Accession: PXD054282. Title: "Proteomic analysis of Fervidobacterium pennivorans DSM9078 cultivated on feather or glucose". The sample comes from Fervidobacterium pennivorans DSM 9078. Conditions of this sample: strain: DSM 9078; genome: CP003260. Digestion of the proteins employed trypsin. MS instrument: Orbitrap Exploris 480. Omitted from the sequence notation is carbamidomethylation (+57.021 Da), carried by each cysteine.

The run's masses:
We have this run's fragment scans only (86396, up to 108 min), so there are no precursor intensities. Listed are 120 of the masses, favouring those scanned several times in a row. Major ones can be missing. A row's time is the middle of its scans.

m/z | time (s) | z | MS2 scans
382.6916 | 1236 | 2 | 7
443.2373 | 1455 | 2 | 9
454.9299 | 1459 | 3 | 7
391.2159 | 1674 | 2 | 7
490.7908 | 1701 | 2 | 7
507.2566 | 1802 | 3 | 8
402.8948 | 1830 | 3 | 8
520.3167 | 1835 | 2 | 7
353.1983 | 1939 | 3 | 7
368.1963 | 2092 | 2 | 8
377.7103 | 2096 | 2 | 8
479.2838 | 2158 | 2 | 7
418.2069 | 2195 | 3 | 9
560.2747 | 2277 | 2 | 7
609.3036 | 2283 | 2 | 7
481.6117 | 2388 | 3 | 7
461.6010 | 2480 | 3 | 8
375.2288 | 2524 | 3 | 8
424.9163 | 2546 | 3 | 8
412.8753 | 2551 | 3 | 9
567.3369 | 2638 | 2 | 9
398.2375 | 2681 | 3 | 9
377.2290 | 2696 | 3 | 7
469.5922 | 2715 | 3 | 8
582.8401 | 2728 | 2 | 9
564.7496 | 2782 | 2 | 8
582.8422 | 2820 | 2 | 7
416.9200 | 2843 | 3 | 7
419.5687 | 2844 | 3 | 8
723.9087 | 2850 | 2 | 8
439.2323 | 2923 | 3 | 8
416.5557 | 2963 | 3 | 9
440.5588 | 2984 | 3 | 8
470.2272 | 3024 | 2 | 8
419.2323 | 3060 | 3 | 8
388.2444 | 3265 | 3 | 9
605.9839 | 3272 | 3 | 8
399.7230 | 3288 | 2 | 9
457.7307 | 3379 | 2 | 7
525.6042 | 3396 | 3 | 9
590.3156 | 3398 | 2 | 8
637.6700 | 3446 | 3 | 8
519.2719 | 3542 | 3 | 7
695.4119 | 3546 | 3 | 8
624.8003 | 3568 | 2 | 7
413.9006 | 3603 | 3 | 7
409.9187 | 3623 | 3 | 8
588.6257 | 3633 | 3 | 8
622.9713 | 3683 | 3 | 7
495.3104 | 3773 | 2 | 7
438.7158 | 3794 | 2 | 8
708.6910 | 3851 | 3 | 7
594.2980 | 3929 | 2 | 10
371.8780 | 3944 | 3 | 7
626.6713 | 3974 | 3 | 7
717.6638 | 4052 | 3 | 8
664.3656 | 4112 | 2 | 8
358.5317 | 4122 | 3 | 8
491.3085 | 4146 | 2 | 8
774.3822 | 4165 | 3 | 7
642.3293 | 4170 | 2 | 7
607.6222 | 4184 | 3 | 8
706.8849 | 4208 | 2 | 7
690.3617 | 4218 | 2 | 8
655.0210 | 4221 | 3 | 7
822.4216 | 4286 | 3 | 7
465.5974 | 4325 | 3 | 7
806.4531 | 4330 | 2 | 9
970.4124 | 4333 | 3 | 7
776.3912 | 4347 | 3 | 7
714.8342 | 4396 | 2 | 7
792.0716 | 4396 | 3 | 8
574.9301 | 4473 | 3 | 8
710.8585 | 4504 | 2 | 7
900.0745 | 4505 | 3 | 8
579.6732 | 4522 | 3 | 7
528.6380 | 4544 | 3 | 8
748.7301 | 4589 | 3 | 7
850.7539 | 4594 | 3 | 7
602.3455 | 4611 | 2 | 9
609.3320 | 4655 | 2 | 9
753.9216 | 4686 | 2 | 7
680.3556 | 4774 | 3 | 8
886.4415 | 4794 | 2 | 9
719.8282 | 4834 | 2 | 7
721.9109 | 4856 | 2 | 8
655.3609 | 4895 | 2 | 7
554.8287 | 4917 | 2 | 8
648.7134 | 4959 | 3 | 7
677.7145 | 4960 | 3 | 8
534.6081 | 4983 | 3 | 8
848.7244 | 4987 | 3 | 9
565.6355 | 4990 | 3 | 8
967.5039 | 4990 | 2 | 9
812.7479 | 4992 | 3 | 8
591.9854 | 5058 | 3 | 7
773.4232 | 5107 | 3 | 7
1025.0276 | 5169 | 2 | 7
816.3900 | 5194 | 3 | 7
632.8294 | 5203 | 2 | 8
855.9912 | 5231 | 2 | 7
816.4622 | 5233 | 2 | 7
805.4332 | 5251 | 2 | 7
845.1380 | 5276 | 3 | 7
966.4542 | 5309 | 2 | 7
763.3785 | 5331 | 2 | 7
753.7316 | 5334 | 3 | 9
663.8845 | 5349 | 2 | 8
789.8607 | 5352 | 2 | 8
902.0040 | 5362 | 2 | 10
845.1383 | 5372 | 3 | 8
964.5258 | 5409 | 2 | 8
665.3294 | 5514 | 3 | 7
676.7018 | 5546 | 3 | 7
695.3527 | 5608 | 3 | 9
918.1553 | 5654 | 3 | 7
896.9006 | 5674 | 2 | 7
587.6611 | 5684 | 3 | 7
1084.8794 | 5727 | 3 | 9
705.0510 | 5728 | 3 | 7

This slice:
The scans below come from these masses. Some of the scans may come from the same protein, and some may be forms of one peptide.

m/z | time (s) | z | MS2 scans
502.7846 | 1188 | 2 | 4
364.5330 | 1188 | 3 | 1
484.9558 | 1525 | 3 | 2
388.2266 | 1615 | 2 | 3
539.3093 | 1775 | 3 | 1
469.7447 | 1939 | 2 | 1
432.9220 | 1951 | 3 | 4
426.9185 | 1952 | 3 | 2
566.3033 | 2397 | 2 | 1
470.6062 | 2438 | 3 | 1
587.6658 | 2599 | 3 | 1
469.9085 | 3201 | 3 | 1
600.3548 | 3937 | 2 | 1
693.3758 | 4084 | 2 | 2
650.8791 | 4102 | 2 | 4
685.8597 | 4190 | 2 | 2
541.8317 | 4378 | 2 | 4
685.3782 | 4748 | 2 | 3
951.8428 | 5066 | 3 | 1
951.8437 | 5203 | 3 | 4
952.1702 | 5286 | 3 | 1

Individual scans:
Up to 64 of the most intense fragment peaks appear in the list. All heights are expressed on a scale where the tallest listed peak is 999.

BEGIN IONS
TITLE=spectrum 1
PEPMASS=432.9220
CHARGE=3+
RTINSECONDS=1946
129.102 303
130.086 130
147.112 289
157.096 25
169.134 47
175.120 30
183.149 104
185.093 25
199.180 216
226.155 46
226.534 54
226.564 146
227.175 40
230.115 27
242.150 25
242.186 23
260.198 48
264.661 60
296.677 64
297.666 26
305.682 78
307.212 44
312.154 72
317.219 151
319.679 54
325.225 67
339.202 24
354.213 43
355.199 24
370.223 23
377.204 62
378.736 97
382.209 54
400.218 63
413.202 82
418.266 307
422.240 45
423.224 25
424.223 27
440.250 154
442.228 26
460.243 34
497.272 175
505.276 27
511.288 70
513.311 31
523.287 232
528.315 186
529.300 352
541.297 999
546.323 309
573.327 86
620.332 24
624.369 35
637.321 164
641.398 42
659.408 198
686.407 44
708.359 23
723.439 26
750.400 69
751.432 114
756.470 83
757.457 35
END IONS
Likeliest peptide: KPVDTPLQTGLK
Confidence: almost certain
Protein: ATP synthase subunit alpha (atpA, H9UB87)
Marked peaks: 129.102 is y1-H2O, 130.086 is y1-NH3, 147.112 is y1, 226.155 is b2, 230.115 is int. QT, 242.150 is int. LQ, 242.186 is y2-H2O, 260.198 is y2, 264.661 is y5-H2O^2, 307.212 is b3-H2O, 312.154 is int. PVD, 317.219 is y3, 319.679 is b6^2, 325.225 is b3, 339.202 is int. PLQ, 370.223 is y7-NH3^2, 378.736 is y7^2, 400.218 is int. LQTG, 413.202 is int. PVDT, 418.266 is y4, 422.240 is b4-H2O, 423.224 is b4-NH3, 440.250 is b4, 497.272 is int. PLQTG, 523.287 is b5-H2O, 528.315 is y5-H2O, 529.300 is y5-NH3, 541.297 is b5, 546.323 is y5, 641.398 is y6-H2O, 659.408 is y6, 723.439 is a7, 751.432 is b7

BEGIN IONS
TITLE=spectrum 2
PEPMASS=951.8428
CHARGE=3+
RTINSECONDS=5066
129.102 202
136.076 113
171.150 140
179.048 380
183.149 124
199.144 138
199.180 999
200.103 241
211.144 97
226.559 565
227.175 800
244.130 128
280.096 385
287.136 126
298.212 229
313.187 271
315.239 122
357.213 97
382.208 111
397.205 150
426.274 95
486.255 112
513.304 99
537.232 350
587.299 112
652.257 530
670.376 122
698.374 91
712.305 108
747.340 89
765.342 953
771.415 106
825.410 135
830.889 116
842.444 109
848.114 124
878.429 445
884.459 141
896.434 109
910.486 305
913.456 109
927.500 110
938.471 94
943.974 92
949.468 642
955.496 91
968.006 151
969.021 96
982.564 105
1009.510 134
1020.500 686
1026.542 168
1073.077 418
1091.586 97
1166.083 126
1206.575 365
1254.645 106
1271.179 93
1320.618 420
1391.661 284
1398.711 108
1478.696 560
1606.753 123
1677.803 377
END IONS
Likeliest peptide: VVNPLGEPLDGLGPIQYSQTRPVEFK
Confidence: highly likely
Protein: ATP synthase subunit alpha (atpA, H9UB87)
Marked peaks: 129.102 is y1-H2O, 136.076 is Y immonium, 171.150 is a2, 199.144 is b2, 313.187 is b3, 910.486 is y16^2, 968.006 is y17^2, 1073.077 is y19^2, 1091.586 is b11, 1166.083 is y21^2, 1254.645 is y10, 1271.179 is y23^2

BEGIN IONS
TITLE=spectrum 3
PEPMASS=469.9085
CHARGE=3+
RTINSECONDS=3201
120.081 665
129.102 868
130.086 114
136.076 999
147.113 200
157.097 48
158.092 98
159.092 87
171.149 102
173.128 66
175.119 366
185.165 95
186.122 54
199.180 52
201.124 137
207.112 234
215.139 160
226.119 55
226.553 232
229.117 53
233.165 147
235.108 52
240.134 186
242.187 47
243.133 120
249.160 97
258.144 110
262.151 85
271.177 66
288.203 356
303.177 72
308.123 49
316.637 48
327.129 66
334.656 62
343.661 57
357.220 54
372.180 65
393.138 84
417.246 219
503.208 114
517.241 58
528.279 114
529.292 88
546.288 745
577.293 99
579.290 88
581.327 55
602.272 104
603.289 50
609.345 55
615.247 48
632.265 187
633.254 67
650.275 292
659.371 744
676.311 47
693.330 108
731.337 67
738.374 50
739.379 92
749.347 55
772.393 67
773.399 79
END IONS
Likeliest peptide: EKYNDVLEEIR
Confidence: almost certain
Protein: ATP synthase subunit alpha (atpA, H9UB87)
Marked peaks: 136.076 is Y immonium, 158.092 is y1-NH3, 175.119 is y1, 215.139 is int. LE-CO, 240.134 is b2-H2O, 243.133 is int. LE, 258.144 is b2, 271.177 is y2-NH3, 288.203 is y2, 316.637 is b5-H2O^2, 393.138 is int. YND, 417.246 is y3, 517.241 is b4-H2O, 528.279 is y4-H2O, 546.288 is y4, 632.265 is b5-H2O, 633.254 is b5-NH3, 650.275 is b5, 659.371 is y5, 731.337 is b6-H2O, 749.347 is b6
Probably mixed in: M(ox)HFAVINFEQR (3+), giving 303.177 is y2, 503.208 is b4, 579.290 is y4, 602.272 is b5, 693.330 is y5

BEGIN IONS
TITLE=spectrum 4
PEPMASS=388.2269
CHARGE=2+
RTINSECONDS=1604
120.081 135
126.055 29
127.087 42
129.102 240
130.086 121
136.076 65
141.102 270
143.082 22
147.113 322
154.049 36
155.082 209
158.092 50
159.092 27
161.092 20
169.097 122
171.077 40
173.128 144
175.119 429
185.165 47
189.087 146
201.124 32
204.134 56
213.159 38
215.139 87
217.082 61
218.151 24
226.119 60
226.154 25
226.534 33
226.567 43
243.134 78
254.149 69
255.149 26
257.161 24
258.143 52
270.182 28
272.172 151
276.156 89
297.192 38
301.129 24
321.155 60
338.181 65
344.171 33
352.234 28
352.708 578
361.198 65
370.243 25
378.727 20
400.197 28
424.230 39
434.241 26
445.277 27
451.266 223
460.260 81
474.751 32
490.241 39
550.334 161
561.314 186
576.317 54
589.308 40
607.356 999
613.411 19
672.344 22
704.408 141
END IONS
Likeliest peptide: APGVIYR
Confidence: almost certain
Protein: ATP synthase subunit alpha (atpA, H9UB87)
Marked peaks: 127.087 is int. PG-CO, 136.076 is Y immonium, 141.102 is a2, 155.082 is int. PG, 158.092 is y1-NH3, 169.097 is b2, 175.119 is y1, 185.165 is int. VI-CO, 213.159 is int. VI, 226.119 is b3, 254.149 is int. PGV, 270.182 is int. GVI, 321.155 is y2-NH3, 338.181 is y2, 352.708 is y6^2, 434.241 is y3-NH3, 451.266 is y3, 550.334 is y4, 607.356 is y5, 704.408 is y6

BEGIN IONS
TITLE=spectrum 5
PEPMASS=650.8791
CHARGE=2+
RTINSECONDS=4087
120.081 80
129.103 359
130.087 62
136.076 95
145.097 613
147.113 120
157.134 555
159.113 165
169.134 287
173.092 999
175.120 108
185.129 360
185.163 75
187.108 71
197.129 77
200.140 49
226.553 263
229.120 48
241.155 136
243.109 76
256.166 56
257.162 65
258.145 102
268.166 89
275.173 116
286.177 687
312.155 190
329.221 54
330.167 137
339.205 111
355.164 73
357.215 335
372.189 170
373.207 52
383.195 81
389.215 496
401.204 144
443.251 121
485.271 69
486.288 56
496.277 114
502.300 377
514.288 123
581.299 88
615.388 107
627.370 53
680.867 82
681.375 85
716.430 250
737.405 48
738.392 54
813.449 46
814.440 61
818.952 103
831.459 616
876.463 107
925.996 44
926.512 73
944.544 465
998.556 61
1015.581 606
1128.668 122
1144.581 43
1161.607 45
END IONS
Likeliest peptide: TAIAIDTIINQK
Confidence: almost certain
Protein: ATP synthase subunit alpha (atpA, H9UB87)
Marked peaks: 129.103 is y1-H2O, 130.087 is y1-NH3, 145.097 is a2, 147.113 is y1, 157.134 is int. AI-CO, 173.092 is b2, 185.129 is int. AI, 229.120 is int. ID, 243.109 is int. NQ, 256.166 is int. AIA, 257.162 is y2-H2O, 258.145 is y2-NH3, 268.166 is b3-H2O, 275.173 is y2, 286.177 is b3, 312.155 is int. IDT-H2O, 329.221 is a4, 330.167 is int. IDT, 339.205 is b4-H2O, 357.215 is b4, 372.189 is y3-NH3, 389.215 is y3, 401.204 is int. AIDT, 443.251 is int. IDTI, 485.271 is y4-NH3, 502.300 is y4, 615.388 is y5, 716.430 is y6, 813.449 is y7-H2O, 814.440 is y7-NH3, 831.459 is y7, 944.544 is y8, 998.556 is y9-NH3, 1015.581 is y9, 1128.668 is y10

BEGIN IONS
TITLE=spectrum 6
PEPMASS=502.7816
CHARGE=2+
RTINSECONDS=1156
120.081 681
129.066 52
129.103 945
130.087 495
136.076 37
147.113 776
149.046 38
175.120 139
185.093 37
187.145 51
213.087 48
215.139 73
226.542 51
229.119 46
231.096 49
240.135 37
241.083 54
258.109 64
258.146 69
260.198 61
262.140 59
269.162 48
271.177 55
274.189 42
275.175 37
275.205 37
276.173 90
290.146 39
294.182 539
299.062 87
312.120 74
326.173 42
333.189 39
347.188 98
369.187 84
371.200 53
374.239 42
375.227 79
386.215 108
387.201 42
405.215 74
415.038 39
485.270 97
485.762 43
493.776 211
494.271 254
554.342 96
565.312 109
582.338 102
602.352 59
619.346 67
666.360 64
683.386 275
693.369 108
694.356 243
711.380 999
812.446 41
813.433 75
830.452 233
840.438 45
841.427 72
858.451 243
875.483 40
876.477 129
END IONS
Likeliest peptide: QTRPVEFK
Confidence: almost certain
Protein: ATP synthase subunit alpha (atpA, H9UB87)
Marked peaks: 120.081 is F immonium, 129.103 is y1-H2O, 130.087 is y1-NH3, 147.113 is y1, 213.087 is b2-NH3, 229.119 is int. VE, 276.173 is y2-H2O, 294.182 is y2, 326.173 is int. PVE, 347.188 is b6-H2O^2, 369.187 is b3-NH3, 386.215 is b3, 405.215 is y3-H2O, 493.776 is p-H2O^2, 494.271 is p-NH3^2, 554.342 is a5, 565.312 is b5-NH3, 582.338 is b5, 619.346 is y5, 683.386 is a6, 693.369 is b6-H2O, 694.356 is b6-NH3, 711.380 is b6, 830.452 is a7, 840.438 is b7-H2O, 841.427 is b7-NH3, 858.451 is b7

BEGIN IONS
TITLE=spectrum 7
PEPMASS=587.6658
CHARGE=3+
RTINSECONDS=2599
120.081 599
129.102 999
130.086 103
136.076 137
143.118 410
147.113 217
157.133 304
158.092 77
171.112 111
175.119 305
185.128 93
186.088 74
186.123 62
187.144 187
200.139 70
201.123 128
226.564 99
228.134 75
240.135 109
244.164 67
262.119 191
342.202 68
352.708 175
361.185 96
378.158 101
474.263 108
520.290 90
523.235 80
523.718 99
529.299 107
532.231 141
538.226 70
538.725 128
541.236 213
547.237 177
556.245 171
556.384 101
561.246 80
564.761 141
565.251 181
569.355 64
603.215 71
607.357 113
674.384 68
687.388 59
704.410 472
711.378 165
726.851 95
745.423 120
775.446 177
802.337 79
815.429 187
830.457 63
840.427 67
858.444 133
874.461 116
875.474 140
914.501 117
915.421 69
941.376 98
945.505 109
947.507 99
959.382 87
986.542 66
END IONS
Compared with scan 4, this peptide measures about 985.54 Da heavier. Shared peaks include that scan's y1, y5, y6 and y6^2.
Likeliest peptide: QTRPVEFKAPGVIYR
Confidence: highly likely
Protein: ATP synthase subunit alpha (atpA, H9UB87)
Marked peaks: 120.081 is F immonium, 136.076 is Y immonium, 158.092 is y1-NH3, 175.119 is y1, 352.708 is y6^2, 520.290 is b9-H2O^2, 529.299 is b9^2, 607.357 is y5, 687.388 is y6-NH3, 704.410 is y6, 711.378 is b6, 775.446 is y7, 830.457 is a7, 858.444 is b7, 986.542 is b8

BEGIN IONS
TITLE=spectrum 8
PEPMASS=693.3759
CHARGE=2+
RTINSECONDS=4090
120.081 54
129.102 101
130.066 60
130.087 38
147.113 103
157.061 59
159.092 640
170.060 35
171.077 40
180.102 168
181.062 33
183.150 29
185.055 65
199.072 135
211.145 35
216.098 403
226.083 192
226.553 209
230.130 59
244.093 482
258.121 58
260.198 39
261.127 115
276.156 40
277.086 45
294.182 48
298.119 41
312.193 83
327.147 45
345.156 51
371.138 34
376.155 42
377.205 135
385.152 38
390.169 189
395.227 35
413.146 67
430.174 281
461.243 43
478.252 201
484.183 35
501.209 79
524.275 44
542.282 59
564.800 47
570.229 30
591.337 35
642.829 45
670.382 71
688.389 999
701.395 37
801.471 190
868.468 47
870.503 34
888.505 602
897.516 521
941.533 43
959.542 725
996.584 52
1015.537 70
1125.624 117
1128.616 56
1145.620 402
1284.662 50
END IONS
Likeliest peptide: IM(ox)EVPVGEGLLGR
Confidence: highly likely
Protein: ATP synthase subunit alpha (atpA, H9UB87)
Marked peaks: 261.127 is b2, 390.169 is b3, 701.395 is y7, 897.516 is y9, 996.584 is y10, 1125.624 is y11

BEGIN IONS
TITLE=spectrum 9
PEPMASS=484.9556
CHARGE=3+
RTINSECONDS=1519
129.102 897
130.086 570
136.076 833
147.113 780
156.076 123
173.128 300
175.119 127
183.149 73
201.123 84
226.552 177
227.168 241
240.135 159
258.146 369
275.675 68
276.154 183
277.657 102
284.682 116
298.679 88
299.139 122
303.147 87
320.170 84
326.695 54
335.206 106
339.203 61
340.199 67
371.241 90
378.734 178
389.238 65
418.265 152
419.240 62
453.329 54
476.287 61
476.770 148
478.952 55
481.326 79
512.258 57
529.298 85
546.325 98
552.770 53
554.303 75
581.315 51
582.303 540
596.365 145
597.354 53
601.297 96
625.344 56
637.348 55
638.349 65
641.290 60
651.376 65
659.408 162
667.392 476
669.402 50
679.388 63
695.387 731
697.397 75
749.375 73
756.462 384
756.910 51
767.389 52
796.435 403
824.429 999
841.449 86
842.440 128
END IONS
Against scan 1, the neutral mass is about 156.10 Da heavier. Recurring here: that scan's y1, y4, y5, y6 and y7^2. Moved by the same mass: that scan's b3 to 481.326 (b4 here), b5 to 697.397 (b6 here).
Likeliest peptide: RKPVDTPLQTGLK
Confidence: almost certain
Protein: ATP synthase subunit alpha (atpA, H9UB87)
Marked peaks: 129.102 is y1-H2O, 130.086 is y1-NH3, 147.113 is y1, 201.123 is y4-NH3^2, 298.679 is b5^2, 339.203 is int. PLQ, 340.199 is b6-H2O^2, 378.734 is y7^2, 418.265 is y4, 453.329 is a4, 478.952 is p-H2O^3, 481.326 is b4, 529.298 is y5-NH3, 546.325 is y5, 659.408 is y6, 669.402 is a6, 679.388 is b6-H2O, 697.397 is b6, 756.462 is y7

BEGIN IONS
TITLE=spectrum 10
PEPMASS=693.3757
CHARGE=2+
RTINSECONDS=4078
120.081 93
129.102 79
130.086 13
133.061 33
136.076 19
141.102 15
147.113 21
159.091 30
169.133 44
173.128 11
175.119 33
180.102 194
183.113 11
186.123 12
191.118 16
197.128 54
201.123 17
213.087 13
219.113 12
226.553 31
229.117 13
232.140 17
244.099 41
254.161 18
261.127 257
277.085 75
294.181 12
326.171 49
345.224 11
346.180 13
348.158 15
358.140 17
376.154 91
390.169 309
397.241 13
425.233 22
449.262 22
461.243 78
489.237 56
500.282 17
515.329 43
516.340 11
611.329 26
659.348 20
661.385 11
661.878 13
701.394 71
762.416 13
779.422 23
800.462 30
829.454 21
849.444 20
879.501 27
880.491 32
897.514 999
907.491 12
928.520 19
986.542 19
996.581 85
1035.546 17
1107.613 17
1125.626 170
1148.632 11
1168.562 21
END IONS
The same precursor as scan 8 and at about the same time. The peaks in common include that scan's b2, b3, y7, y9, y10 and y11.
Likeliest peptide: IM(ox)EVPVGEGLLGR
Confidence: almost certain
Protein: ATP synthase subunit alpha (atpA, H9UB87)
Marked peaks: 175.119 is y1, 197.128 is b2-CH4SO, 201.123 is int. EV-CO, 229.117 is int. EV, 232.140 is y2, 261.127 is b2, 277.085 is int. M(ox)E, 326.171 is b3-CH4SO, 345.224 is y3, 358.140 is int. M(ox)EV-H2O, 376.154 is int. M(ox)EV, 390.169 is b3, 449.262 is y9^2, 461.243 is a4, 489.237 is b4, 515.329 is y5, 701.394 is y7, 800.462 is y8, 879.501 is y9-H2O, 880.491 is y9-NH3, 897.514 is y9, 996.581 is y10, 1107.613 is y11-H2O, 1125.626 is y11

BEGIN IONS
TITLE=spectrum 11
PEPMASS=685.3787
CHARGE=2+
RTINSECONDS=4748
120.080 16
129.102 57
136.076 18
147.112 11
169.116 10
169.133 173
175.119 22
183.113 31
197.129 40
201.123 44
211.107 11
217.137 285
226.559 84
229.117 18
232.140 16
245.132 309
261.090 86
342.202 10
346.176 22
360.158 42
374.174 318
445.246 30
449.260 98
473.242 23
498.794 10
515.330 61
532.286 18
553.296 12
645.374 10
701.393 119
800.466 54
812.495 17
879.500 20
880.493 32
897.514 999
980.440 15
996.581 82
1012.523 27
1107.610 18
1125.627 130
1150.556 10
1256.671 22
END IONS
Relative to scan 10, this peptide measures about 15.99 Da lighter. Recurring here: scan 10's y2, y5, y7, y8, y9, y9^2, y10 and y11. Shifted by that mass: that scan's b2 to 245.132, b3 to 374.174, b4 to 473.242.
Likeliest peptide: IMEVPVGEGLLGR
Confidence: almost certain
Protein: ATP synthase subunit alpha (atpA, H9UB87)
Marked peaks: 169.133 is int. VP-CO, 175.119 is y1, 197.129 is int. VP, 201.123 is int. EV-CO, 211.107 is int. EV-H2O, 217.137 is a2, 229.117 is int. EV, 232.140 is y2, 245.132 is b2, 261.090 is int. ME, 346.176 is a3, 360.158 is int. MEV, 374.174 is b3, 445.246 is a4, 449.260 is y9^2, 473.242 is b4, 498.794 is y10^2, 515.330 is y5, 553.296 is int. PVGEGL, 701.393 is y7, 800.466 is y8, 879.500 is y9-H2O, 880.493 is y9-NH3, 897.514 is y9, 996.581 is y10, 1107.610 is y11-H2O, 1125.627 is y11, 1256.671 is y12

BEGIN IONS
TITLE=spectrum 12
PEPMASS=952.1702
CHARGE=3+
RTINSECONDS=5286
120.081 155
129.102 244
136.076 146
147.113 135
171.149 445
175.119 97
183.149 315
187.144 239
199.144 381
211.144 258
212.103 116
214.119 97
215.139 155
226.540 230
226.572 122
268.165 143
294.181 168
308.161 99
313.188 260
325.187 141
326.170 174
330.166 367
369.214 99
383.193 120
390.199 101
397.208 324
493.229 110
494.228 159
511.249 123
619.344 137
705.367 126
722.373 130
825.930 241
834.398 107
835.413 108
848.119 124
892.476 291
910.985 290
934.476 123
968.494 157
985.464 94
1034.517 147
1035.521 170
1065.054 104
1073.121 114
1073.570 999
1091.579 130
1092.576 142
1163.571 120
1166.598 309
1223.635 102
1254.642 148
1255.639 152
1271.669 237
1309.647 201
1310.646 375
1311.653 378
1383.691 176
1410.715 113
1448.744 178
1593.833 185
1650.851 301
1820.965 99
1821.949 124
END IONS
Against scan 6, the neutral mass is about 1849.94 Da heavier. Shared peaks include that scan's y1, y2 and y5.
Likeliest peptide: VVNPLGEPLDGLGPIEYSQTRPVEFK
Confidence: almost certain
Protein: ATP synthase subunit alpha (atpA, H9UB87) (or a close relative)
Marked peaks: 120.081 is F immonium, 129.102 is y1-H2O, 136.076 is Y immonium, 147.113 is y1, 171.149 is a2, 183.149 is int. PL-CO, 199.144 is b2, 211.144 is int. PL, 212.103 is int. NP, 214.119 is int. VN, 268.165 is int. PLG, 294.181 is y2, 313.188 is b3, 325.187 is int. NPL, 326.170 is int. PLD, 383.193 is int. PLDG, 397.208 is int. PLGE, 493.229 is int. IEYS, 619.344 is y5, 825.930 is y14^2, 848.119 is y23^3, 910.985 is y16^2, 968.494 is y17^2, 1065.054 is y19-NH3^2, 1073.570 is y19^2, 1091.579 is b11, 1092.576 is b11+i, 1166.598 is y21^2, 1254.642 is y10, 1255.639 is y10+i, 1271.669 is y23^2, 1383.691 is y11, 1593.833 is y13, 1650.851 is y14, 1820.965 is y16

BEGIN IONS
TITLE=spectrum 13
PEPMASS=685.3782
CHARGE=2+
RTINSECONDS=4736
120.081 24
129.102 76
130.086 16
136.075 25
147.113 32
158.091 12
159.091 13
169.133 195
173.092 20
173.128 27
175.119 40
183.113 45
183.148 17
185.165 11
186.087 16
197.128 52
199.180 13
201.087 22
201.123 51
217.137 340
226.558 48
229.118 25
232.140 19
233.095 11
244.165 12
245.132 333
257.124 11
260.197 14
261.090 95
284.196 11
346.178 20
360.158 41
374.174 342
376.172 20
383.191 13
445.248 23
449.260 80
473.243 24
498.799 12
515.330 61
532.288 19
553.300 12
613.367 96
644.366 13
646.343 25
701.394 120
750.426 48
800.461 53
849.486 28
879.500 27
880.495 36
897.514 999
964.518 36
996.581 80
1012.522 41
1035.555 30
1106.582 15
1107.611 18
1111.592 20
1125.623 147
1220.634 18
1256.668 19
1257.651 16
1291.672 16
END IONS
The same precursor as scan 11 and at about the same time. The peaks in common include that scan's y7, y8, y9, y9^2, y10, y10^2, y11 and y12.
Likeliest peptide: IMEVPVGEGLLGR
Confidence: almost certain
Protein: ATP synthase subunit alpha (atpA, H9UB87)
Marked peaks: 158.091 is y1-NH3, 169.133 is int. VP-CO, 175.119 is y1, 197.128 is int. VP, 201.123 is int. EV-CO, 217.137 is a2, 229.118 is int. EV, 232.140 is y2, 233.095 is int. ME-CO, 245.132 is b2, 261.090 is int. ME, 284.196 is int. GLL, 346.178 is a3, 360.158 is int. MEV, 374.174 is b3, 383.191 is int. PVGE, 445.248 is a4, 449.260 is y9^2, 473.243 is b4, 498.799 is y10^2, 515.330 is y5, 553.300 is int. PVGEGL, 644.366 is y6, 701.394 is y7, 800.461 is y8, 879.500 is y9-H2O, 880.495 is y9-NH3, 897.514 is y9, 996.581 is y10, 1107.611 is y11-H2O, 1125.623 is y11, 1256.668 is y12

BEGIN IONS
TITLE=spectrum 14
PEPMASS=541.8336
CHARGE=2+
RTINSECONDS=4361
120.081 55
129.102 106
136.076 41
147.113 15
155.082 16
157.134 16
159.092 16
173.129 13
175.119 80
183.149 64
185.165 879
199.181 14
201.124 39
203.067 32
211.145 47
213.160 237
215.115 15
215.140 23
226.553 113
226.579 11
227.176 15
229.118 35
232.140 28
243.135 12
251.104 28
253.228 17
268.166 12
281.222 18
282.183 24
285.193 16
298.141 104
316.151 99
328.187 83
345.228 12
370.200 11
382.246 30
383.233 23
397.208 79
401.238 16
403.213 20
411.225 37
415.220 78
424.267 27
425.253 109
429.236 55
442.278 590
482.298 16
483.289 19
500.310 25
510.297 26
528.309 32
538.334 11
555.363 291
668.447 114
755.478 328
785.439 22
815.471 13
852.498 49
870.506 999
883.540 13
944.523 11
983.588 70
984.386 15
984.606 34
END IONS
Likeliest peptide: VIDSLIPIGR
Confidence: almost certain
Protein: ATP synthase subunit alpha (atpA, H9UB87)
Marked peaks: 173.129 is int. SL-CO, 175.119 is y1, 183.149 is int. IP-CO, 185.165 is a2, 199.181 is int. LI-CO, 201.124 is int. SL, 203.067 is int. DS, 211.145 is int. IP, 213.160 is b2, 215.115 is y2-NH3, 227.176 is int. LI, 229.118 is int. ID, 232.140 is y2, 268.166 is int. PIG, 298.141 is int. IDS-H2O, 316.151 is int. IDS, 328.187 is b3, 345.228 is y3, 397.208 is b4-H2O, 415.220 is b4, 424.267 is y4-H2O, 425.253 is y4-NH3, 429.236 is int. IDSL, 442.278 is y4, 483.289 is y9-H2O^2, 500.310 is a5, 510.297 is b5-H2O, 528.309 is b5, 538.334 is y5-NH3, 555.363 is y5, 668.447 is y6, 755.478 is y7, 852.498 is y8-H2O, 870.506 is y8, 983.588 is y9

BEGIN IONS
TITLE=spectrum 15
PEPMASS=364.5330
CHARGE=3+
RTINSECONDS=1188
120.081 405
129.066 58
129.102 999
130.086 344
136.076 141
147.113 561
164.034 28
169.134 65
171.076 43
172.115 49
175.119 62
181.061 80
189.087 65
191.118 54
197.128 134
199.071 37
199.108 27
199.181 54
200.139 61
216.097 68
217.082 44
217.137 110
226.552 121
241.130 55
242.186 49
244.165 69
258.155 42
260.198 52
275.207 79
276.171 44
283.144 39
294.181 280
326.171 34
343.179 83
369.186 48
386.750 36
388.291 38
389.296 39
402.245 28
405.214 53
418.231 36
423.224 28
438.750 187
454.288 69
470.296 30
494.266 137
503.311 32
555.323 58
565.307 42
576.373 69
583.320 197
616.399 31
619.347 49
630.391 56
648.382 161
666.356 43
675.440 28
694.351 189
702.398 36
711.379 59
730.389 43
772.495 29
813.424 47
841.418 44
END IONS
Compared with scan 6, the neutral mass is about 87.03 Da heavier. Recurring here: scan 6's y1, y2 and y5.
Likeliest peptide: SQTRPVEFK
Confidence: almost certain
Protein: ATP synthase subunit alpha (atpA, H9UB87)
Marked peaks: 120.081 is F immonium, 129.102 is y1-H2O, 130.086 is y1-NH3, 147.113 is y1, 199.071 is b2-NH3, 216.097 is b2, 276.171 is y2-H2O, 294.181 is y2, 326.171 is int. PVE, 405.214 is y3-H2O, 423.224 is y3, 438.750 is y7^2, 494.266 is y8-NH3^2, 619.347 is y5

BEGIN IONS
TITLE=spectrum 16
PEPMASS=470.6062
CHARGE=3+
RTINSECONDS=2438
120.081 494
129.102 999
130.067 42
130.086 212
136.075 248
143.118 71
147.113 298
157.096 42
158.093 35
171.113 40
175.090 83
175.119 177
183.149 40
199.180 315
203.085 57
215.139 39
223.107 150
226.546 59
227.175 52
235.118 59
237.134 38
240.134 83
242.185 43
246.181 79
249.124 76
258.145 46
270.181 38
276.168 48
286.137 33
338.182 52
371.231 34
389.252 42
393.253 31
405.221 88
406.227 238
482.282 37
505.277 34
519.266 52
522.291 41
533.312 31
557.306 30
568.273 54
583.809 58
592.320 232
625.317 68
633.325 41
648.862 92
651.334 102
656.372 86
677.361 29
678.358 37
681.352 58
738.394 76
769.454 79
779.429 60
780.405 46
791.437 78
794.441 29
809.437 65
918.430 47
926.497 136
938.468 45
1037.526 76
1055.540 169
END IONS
Likeliest peptide: IIKEFKEEFVK
Confidence: almost certain
Protein: ATP synthase subunit alpha (atpA, H9UB87)
Marked peaks: 120.081 is F immonium, 129.102 is y1-H2O, 130.086 is y1-NH3, 147.113 is y1, 199.180 is a2, 227.175 is b2, 246.181 is y2, 371.231 is int. IKE, 393.253 is y3, 519.266 is y8-H2O^2, 522.291 is y4, 583.809 is y9-NH3^2, 592.320 is y9^2, 633.325 is y5-H2O, 648.862 is y10^2, 651.334 is y5, 779.429 is y6, 926.497 is y7, 1037.526 is y8-H2O, 1055.540 is y8

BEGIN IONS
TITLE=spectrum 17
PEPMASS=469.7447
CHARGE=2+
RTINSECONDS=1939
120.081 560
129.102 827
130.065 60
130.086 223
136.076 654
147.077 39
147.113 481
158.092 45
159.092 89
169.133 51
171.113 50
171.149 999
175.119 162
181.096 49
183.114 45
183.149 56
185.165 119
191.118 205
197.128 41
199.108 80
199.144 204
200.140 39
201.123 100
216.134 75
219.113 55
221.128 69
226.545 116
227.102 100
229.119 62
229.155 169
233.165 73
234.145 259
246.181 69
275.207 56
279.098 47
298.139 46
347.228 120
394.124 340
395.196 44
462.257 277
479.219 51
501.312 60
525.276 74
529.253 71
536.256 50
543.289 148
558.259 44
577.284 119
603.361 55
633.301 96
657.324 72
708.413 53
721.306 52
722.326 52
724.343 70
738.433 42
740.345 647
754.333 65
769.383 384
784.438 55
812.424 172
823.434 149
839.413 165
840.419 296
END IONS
Likeliest peptide: VVYDDLSK
Confidence: almost certain
Protein: ATP synthase subunit alpha (atpA, H9UB87)
Marked peaks: 129.102 is y1-H2O, 130.086 is y1-NH3, 136.076 is Y immonium, 147.113 is y1, 171.149 is a2, 183.114 is int. LS-H2O, 199.144 is b2, 201.123 is int. LS, 216.134 is y2-H2O, 229.119 is int. DL, 234.145 is y2, 279.098 is int. YD, 347.228 is y3, 394.124 is int. YDD, 462.257 is y4, 577.284 is y5, 740.345 is y6, 839.413 is y7

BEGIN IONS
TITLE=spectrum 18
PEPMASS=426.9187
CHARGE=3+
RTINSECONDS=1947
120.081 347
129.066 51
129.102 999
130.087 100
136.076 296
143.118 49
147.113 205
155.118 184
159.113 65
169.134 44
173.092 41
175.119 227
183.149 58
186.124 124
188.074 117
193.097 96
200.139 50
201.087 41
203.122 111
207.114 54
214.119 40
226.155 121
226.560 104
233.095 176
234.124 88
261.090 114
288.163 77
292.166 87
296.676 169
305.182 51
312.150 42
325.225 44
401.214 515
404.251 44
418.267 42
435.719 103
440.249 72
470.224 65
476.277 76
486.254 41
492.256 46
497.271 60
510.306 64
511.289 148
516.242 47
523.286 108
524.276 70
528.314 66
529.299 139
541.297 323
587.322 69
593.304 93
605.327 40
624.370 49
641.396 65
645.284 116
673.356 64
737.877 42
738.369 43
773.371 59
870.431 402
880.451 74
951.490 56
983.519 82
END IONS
Against scan 1, the neutral mass is about 18.01 Da lighter. Recurring here: scan 1's b2, b3, b4, b5 and y1. Moved by the same mass: scan 1's y5 to 528.314, y6 to 641.396.
Likeliest peptide: KPVDTPLQT(-h2o)GLK
Confidence: about even
Protein: ATP synthase subunit alpha (atpA, H9UB87), if the peptide is right
Marked peaks: 129.102 is y1-H2O, 130.087 is y1-NH3, 147.113 is y1, 159.113 is y3^2, 226.155 is b2, 325.225 is b3, 440.249 is b4, 510.306 is y5-H2O, 511.289 is y5-NH3, 523.286 is b5-H2O, 524.276 is b5-NH3, 528.314 is y5, 541.297 is b5, 624.370 is y6-NH3, 641.396 is y6

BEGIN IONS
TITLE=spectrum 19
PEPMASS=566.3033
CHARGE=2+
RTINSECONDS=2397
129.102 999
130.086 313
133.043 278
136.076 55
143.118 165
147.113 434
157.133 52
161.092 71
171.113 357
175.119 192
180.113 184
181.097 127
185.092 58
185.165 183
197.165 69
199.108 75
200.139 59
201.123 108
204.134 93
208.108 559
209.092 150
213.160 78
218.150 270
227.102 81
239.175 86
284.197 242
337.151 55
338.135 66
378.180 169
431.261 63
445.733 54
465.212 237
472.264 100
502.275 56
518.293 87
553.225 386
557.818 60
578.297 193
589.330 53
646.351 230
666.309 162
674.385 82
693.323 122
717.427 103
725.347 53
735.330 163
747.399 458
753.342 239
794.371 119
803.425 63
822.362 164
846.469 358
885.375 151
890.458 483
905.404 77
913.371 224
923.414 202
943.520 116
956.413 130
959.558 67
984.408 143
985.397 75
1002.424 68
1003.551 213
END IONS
Likeliest peptide: QISKELEER
Confidence: more likely than not
Protein: ATP synthase subunit alpha (atpA, H9UB87), if the peptide is right
Marked peaks: 175.119 is y1, 445.733 is y7^2, 502.275 is y8^2, 803.425 is y6, 890.458 is y7

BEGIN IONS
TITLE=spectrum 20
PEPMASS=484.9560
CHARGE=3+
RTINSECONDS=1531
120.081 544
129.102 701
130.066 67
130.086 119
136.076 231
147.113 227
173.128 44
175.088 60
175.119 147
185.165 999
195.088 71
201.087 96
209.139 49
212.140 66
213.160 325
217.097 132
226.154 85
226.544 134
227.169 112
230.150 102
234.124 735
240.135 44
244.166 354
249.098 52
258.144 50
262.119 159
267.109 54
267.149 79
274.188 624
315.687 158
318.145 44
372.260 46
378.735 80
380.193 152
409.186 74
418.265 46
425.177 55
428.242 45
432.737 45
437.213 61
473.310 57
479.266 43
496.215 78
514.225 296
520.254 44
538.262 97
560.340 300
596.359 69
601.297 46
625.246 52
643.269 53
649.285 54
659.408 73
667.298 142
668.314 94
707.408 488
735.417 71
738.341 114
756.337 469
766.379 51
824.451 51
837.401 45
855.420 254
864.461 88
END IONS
The same precursor as scan 9 and at about the same time. Recurring here: that scan's y1, y4, y6 and y7^2.
Likeliest peptide: RKPVDTPLQTGLK
Confidence: more likely than not
Protein: ATP synthase subunit alpha (atpA, H9UB87), if the peptide is right
Marked peaks: 129.102 is y1-H2O, 130.086 is y1-NH3, 147.113 is y1, 378.735 is y7^2, 418.265 is y4, 596.359 is b5, 659.408 is y6

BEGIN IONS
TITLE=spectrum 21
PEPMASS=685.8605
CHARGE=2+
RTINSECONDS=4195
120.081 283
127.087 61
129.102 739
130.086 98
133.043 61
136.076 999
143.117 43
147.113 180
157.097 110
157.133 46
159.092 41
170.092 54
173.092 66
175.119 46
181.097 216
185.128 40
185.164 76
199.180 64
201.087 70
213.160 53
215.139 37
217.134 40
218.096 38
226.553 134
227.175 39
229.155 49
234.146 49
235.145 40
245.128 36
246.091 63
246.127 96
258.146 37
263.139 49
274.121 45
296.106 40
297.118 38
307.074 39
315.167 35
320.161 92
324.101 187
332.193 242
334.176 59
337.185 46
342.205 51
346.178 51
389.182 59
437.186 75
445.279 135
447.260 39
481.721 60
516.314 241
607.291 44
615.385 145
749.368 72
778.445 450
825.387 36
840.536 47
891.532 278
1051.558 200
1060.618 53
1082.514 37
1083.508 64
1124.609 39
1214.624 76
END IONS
Likeliest peptide: GVYCIYVAIGQK
Confidence: almost certain
Protein: ATP synthase subunit alpha (atpA, H9UB87)
Marked peaks: 129.102 is a2, 130.086 is y1-NH3, 133.043 is C(cam) immonium, 136.076 is Y immonium, 147.113 is y1, 157.097 is b2, 157.133 is int. AI-CO, 185.128 is int. AI, 235.145 is int. VY-CO, 246.127 is int. CI-CO, 258.146 is y2-NH3, 263.139 is int. VY, 274.121 is int. CI, 296.106 is int. YC-CO, 315.167 is y3-NH3, 320.161 is b3, 324.101 is int. YC, 332.193 is y3, 334.176 is int. YVA, 437.186 is int. YCI, 445.279 is y4, 447.260 is int. IYVA, 516.314 is y5, 615.385 is y6, 778.445 is y7, 891.532 is y8, 1051.558 is y9, 1214.624 is y10

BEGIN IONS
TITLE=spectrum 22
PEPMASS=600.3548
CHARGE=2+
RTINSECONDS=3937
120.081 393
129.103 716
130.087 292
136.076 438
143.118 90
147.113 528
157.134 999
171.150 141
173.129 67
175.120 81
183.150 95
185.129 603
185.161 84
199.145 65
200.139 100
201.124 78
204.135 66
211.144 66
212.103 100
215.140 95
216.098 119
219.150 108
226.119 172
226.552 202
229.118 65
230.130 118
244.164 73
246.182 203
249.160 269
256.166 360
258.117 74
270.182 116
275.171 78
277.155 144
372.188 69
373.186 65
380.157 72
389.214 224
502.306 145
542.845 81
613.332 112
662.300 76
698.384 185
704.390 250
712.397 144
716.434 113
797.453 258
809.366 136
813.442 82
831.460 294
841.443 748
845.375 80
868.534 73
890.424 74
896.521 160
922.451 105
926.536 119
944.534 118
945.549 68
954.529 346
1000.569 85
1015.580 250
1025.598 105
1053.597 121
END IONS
Relative to scan 5, the neutral mass is about 101.05 Da lighter. The peaks in common include scan 5's y1, y2, y3, y6, y7, y8 and y9. Shifted by that mass: that scan's b3 to 185.129 (b2 here), b4 to 256.166 (b3 here).
Likeliest peptide: AIAIDTIINQK
Confidence: almost certain
Protein: ATP synthase subunit alpha (atpA, H9UB87)
Marked peaks: 129.103 is y1-H2O, 130.087 is y1-NH3, 147.113 is y1, 157.134 is a2, 185.129 is b2, 256.166 is b3, 275.171 is y2, 372.188 is y3-NH3, 389.214 is y3, 716.434 is y6, 813.442 is y7-H2O, 831.460 is y7, 926.536 is y8-H2O, 944.534 is y8, 1015.580 is y9, 1025.598 is a10, 1053.597 is b10

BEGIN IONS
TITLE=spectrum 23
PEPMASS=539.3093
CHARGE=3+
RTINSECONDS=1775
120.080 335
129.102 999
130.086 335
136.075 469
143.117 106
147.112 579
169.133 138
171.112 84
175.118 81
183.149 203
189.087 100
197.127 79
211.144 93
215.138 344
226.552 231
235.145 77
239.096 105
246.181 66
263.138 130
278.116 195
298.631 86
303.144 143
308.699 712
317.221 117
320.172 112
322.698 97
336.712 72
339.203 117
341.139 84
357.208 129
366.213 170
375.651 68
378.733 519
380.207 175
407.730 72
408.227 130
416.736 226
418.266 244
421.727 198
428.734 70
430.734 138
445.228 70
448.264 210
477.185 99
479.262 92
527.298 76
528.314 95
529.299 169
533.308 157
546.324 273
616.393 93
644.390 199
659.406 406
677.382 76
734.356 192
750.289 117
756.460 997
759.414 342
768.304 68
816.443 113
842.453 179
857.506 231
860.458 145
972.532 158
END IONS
Compared with scan 9, this peptide measures about 163.06 Da heavier. Recurring here: scan 9's y1, y4, y5, y6, y7 and y7^2. Shifted by that mass, divided by the ion's charge: scan 9's b4 to 644.390 (b5 here), b5^2 to 380.207 (b6^2 here), b6 to 860.458 (b7 here).
Likeliest peptide: YRKPVDTPLQTGLK
Confidence: almost certain
Protein: ATP synthase subunit alpha (atpA, H9UB87)
Marked peaks: 129.102 is y1-H2O, 130.086 is y1-NH3, 136.075 is Y immonium, 143.117 is int. GL-CO, 147.112 is y1, 169.133 is int. PV-CO, 171.112 is int. GL, 183.149 is int. PL-CO, 197.127 is int. PV, 211.144 is int. PL, 303.144 is b2-NH3, 317.221 is y3, 320.172 is b2, 322.698 is b5^2, 339.203 is int. PLQ, 378.733 is y7^2, 380.207 is b6^2, 418.266 is y4, 421.727 is b7-H2O^2, 430.734 is b7^2, 448.264 is b3, 479.262 is b8^2, 528.314 is y5-H2O, 529.299 is y5-NH3, 533.308 is p-H2O^3, 546.324 is y5, 616.393 is a5, 644.390 is b5, 659.406 is y6, 756.460 is y7, 759.414 is b6, 842.453 is b7-H2O, 857.506 is y8, 860.458 is b7, 972.532 is y9

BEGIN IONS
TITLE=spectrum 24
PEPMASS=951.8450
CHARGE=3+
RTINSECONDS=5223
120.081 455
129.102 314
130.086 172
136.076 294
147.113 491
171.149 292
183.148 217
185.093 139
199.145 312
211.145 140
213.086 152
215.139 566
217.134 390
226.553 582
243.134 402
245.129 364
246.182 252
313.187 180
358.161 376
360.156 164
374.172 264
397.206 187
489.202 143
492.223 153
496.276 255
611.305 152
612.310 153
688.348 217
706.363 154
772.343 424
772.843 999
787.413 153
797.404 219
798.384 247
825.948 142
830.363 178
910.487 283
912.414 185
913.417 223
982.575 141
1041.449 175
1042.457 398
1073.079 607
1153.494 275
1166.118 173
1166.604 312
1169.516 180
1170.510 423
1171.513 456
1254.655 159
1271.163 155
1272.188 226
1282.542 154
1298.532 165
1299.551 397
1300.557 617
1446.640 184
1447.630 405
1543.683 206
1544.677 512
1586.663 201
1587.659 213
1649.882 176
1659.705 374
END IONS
The same precursor as scan 2, but 3 min later. Shared peaks include that scan's b2, b3, y10, y16^2, y19^2 and y23^2.
Likeliest peptide: VVNPLGEPLDGLGPIQYSQTRPVEFK
Confidence: highly likely
Protein: ATP synthase subunit alpha (atpA, H9UB87)
Marked peaks: 120.081 is F immonium, 129.102 is y1-H2O, 130.086 is y1-NH3, 136.076 is Y immonium, 147.113 is y1, 171.149 is a2, 199.145 is b2, 313.187 is b3, 397.206 is int. PLGE, 496.276 is int. PLDGL, 910.487 is y16^2, 1073.079 is y19^2, 1166.118 is y21^2, 1166.604 is b22^2, 1254.655 is y10, 1271.163 is y23^2, 1649.882 is y14

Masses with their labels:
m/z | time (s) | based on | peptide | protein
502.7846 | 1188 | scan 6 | QTRPVEFK | atpA
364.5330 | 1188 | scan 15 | SQTRPVEFK | atpA
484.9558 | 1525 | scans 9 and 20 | RKPVDTPLQTGLK | atpA
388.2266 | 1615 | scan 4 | APGVIYR | atpA
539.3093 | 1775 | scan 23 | YRKPVDTPLQTGLK | atpA
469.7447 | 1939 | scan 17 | VVYDDLSK | atpA
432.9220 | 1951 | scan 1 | KPVDTPLQTGLK | atpA
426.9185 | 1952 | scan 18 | KPVDTPLQT(-h2o)GLK (uncertain) | atpA, if the peptide is right
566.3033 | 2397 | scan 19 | QISKELEER (uncertain) | atpA, if the peptide is right
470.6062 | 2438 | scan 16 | IIKEFKEEFVK | atpA
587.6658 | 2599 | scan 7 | QTRPVEFKAPGVIYR | atpA
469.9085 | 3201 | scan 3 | EKYNDVLEEIR | atpA
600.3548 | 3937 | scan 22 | AIAIDTIINQK | atpA
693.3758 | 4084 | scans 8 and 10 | IM(ox)EVPVGEGLLGR | atpA
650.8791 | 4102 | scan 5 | TAIAIDTIINQK | atpA
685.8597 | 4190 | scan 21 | GVYCIYVAIGQK | atpA
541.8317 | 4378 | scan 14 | VIDSLIPIGR | atpA
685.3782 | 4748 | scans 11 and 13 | IMEVPVGEGLLGR | atpA
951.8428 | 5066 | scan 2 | VVNPLGEPLDGLGPIQYSQTRPVEFK | atpA
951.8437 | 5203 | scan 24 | VVNPLGEPLDGLGPIQYSQTRPVEFK | atpA
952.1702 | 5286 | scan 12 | VVNPLGEPLDGLGPIEYSQTRPVEFK | atpA (or a close relative)

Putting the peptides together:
- Scans 1, 2, 3, 4, 5, 6, 7, 8, 9, 10, 11, 12, 13, 14, 15, 16, 17, 21, 22, 23 and 24: 17 peptides of ATP synthase subunit alpha (atpA, H9UB87). These scans cover residues 95-162, 177-188, 191-202, 259-266, 467-477 and 493-503 of its 507 residues. 1 of the peptides could also come from a close relative. Scans 18, 19 and 20 may belong here too.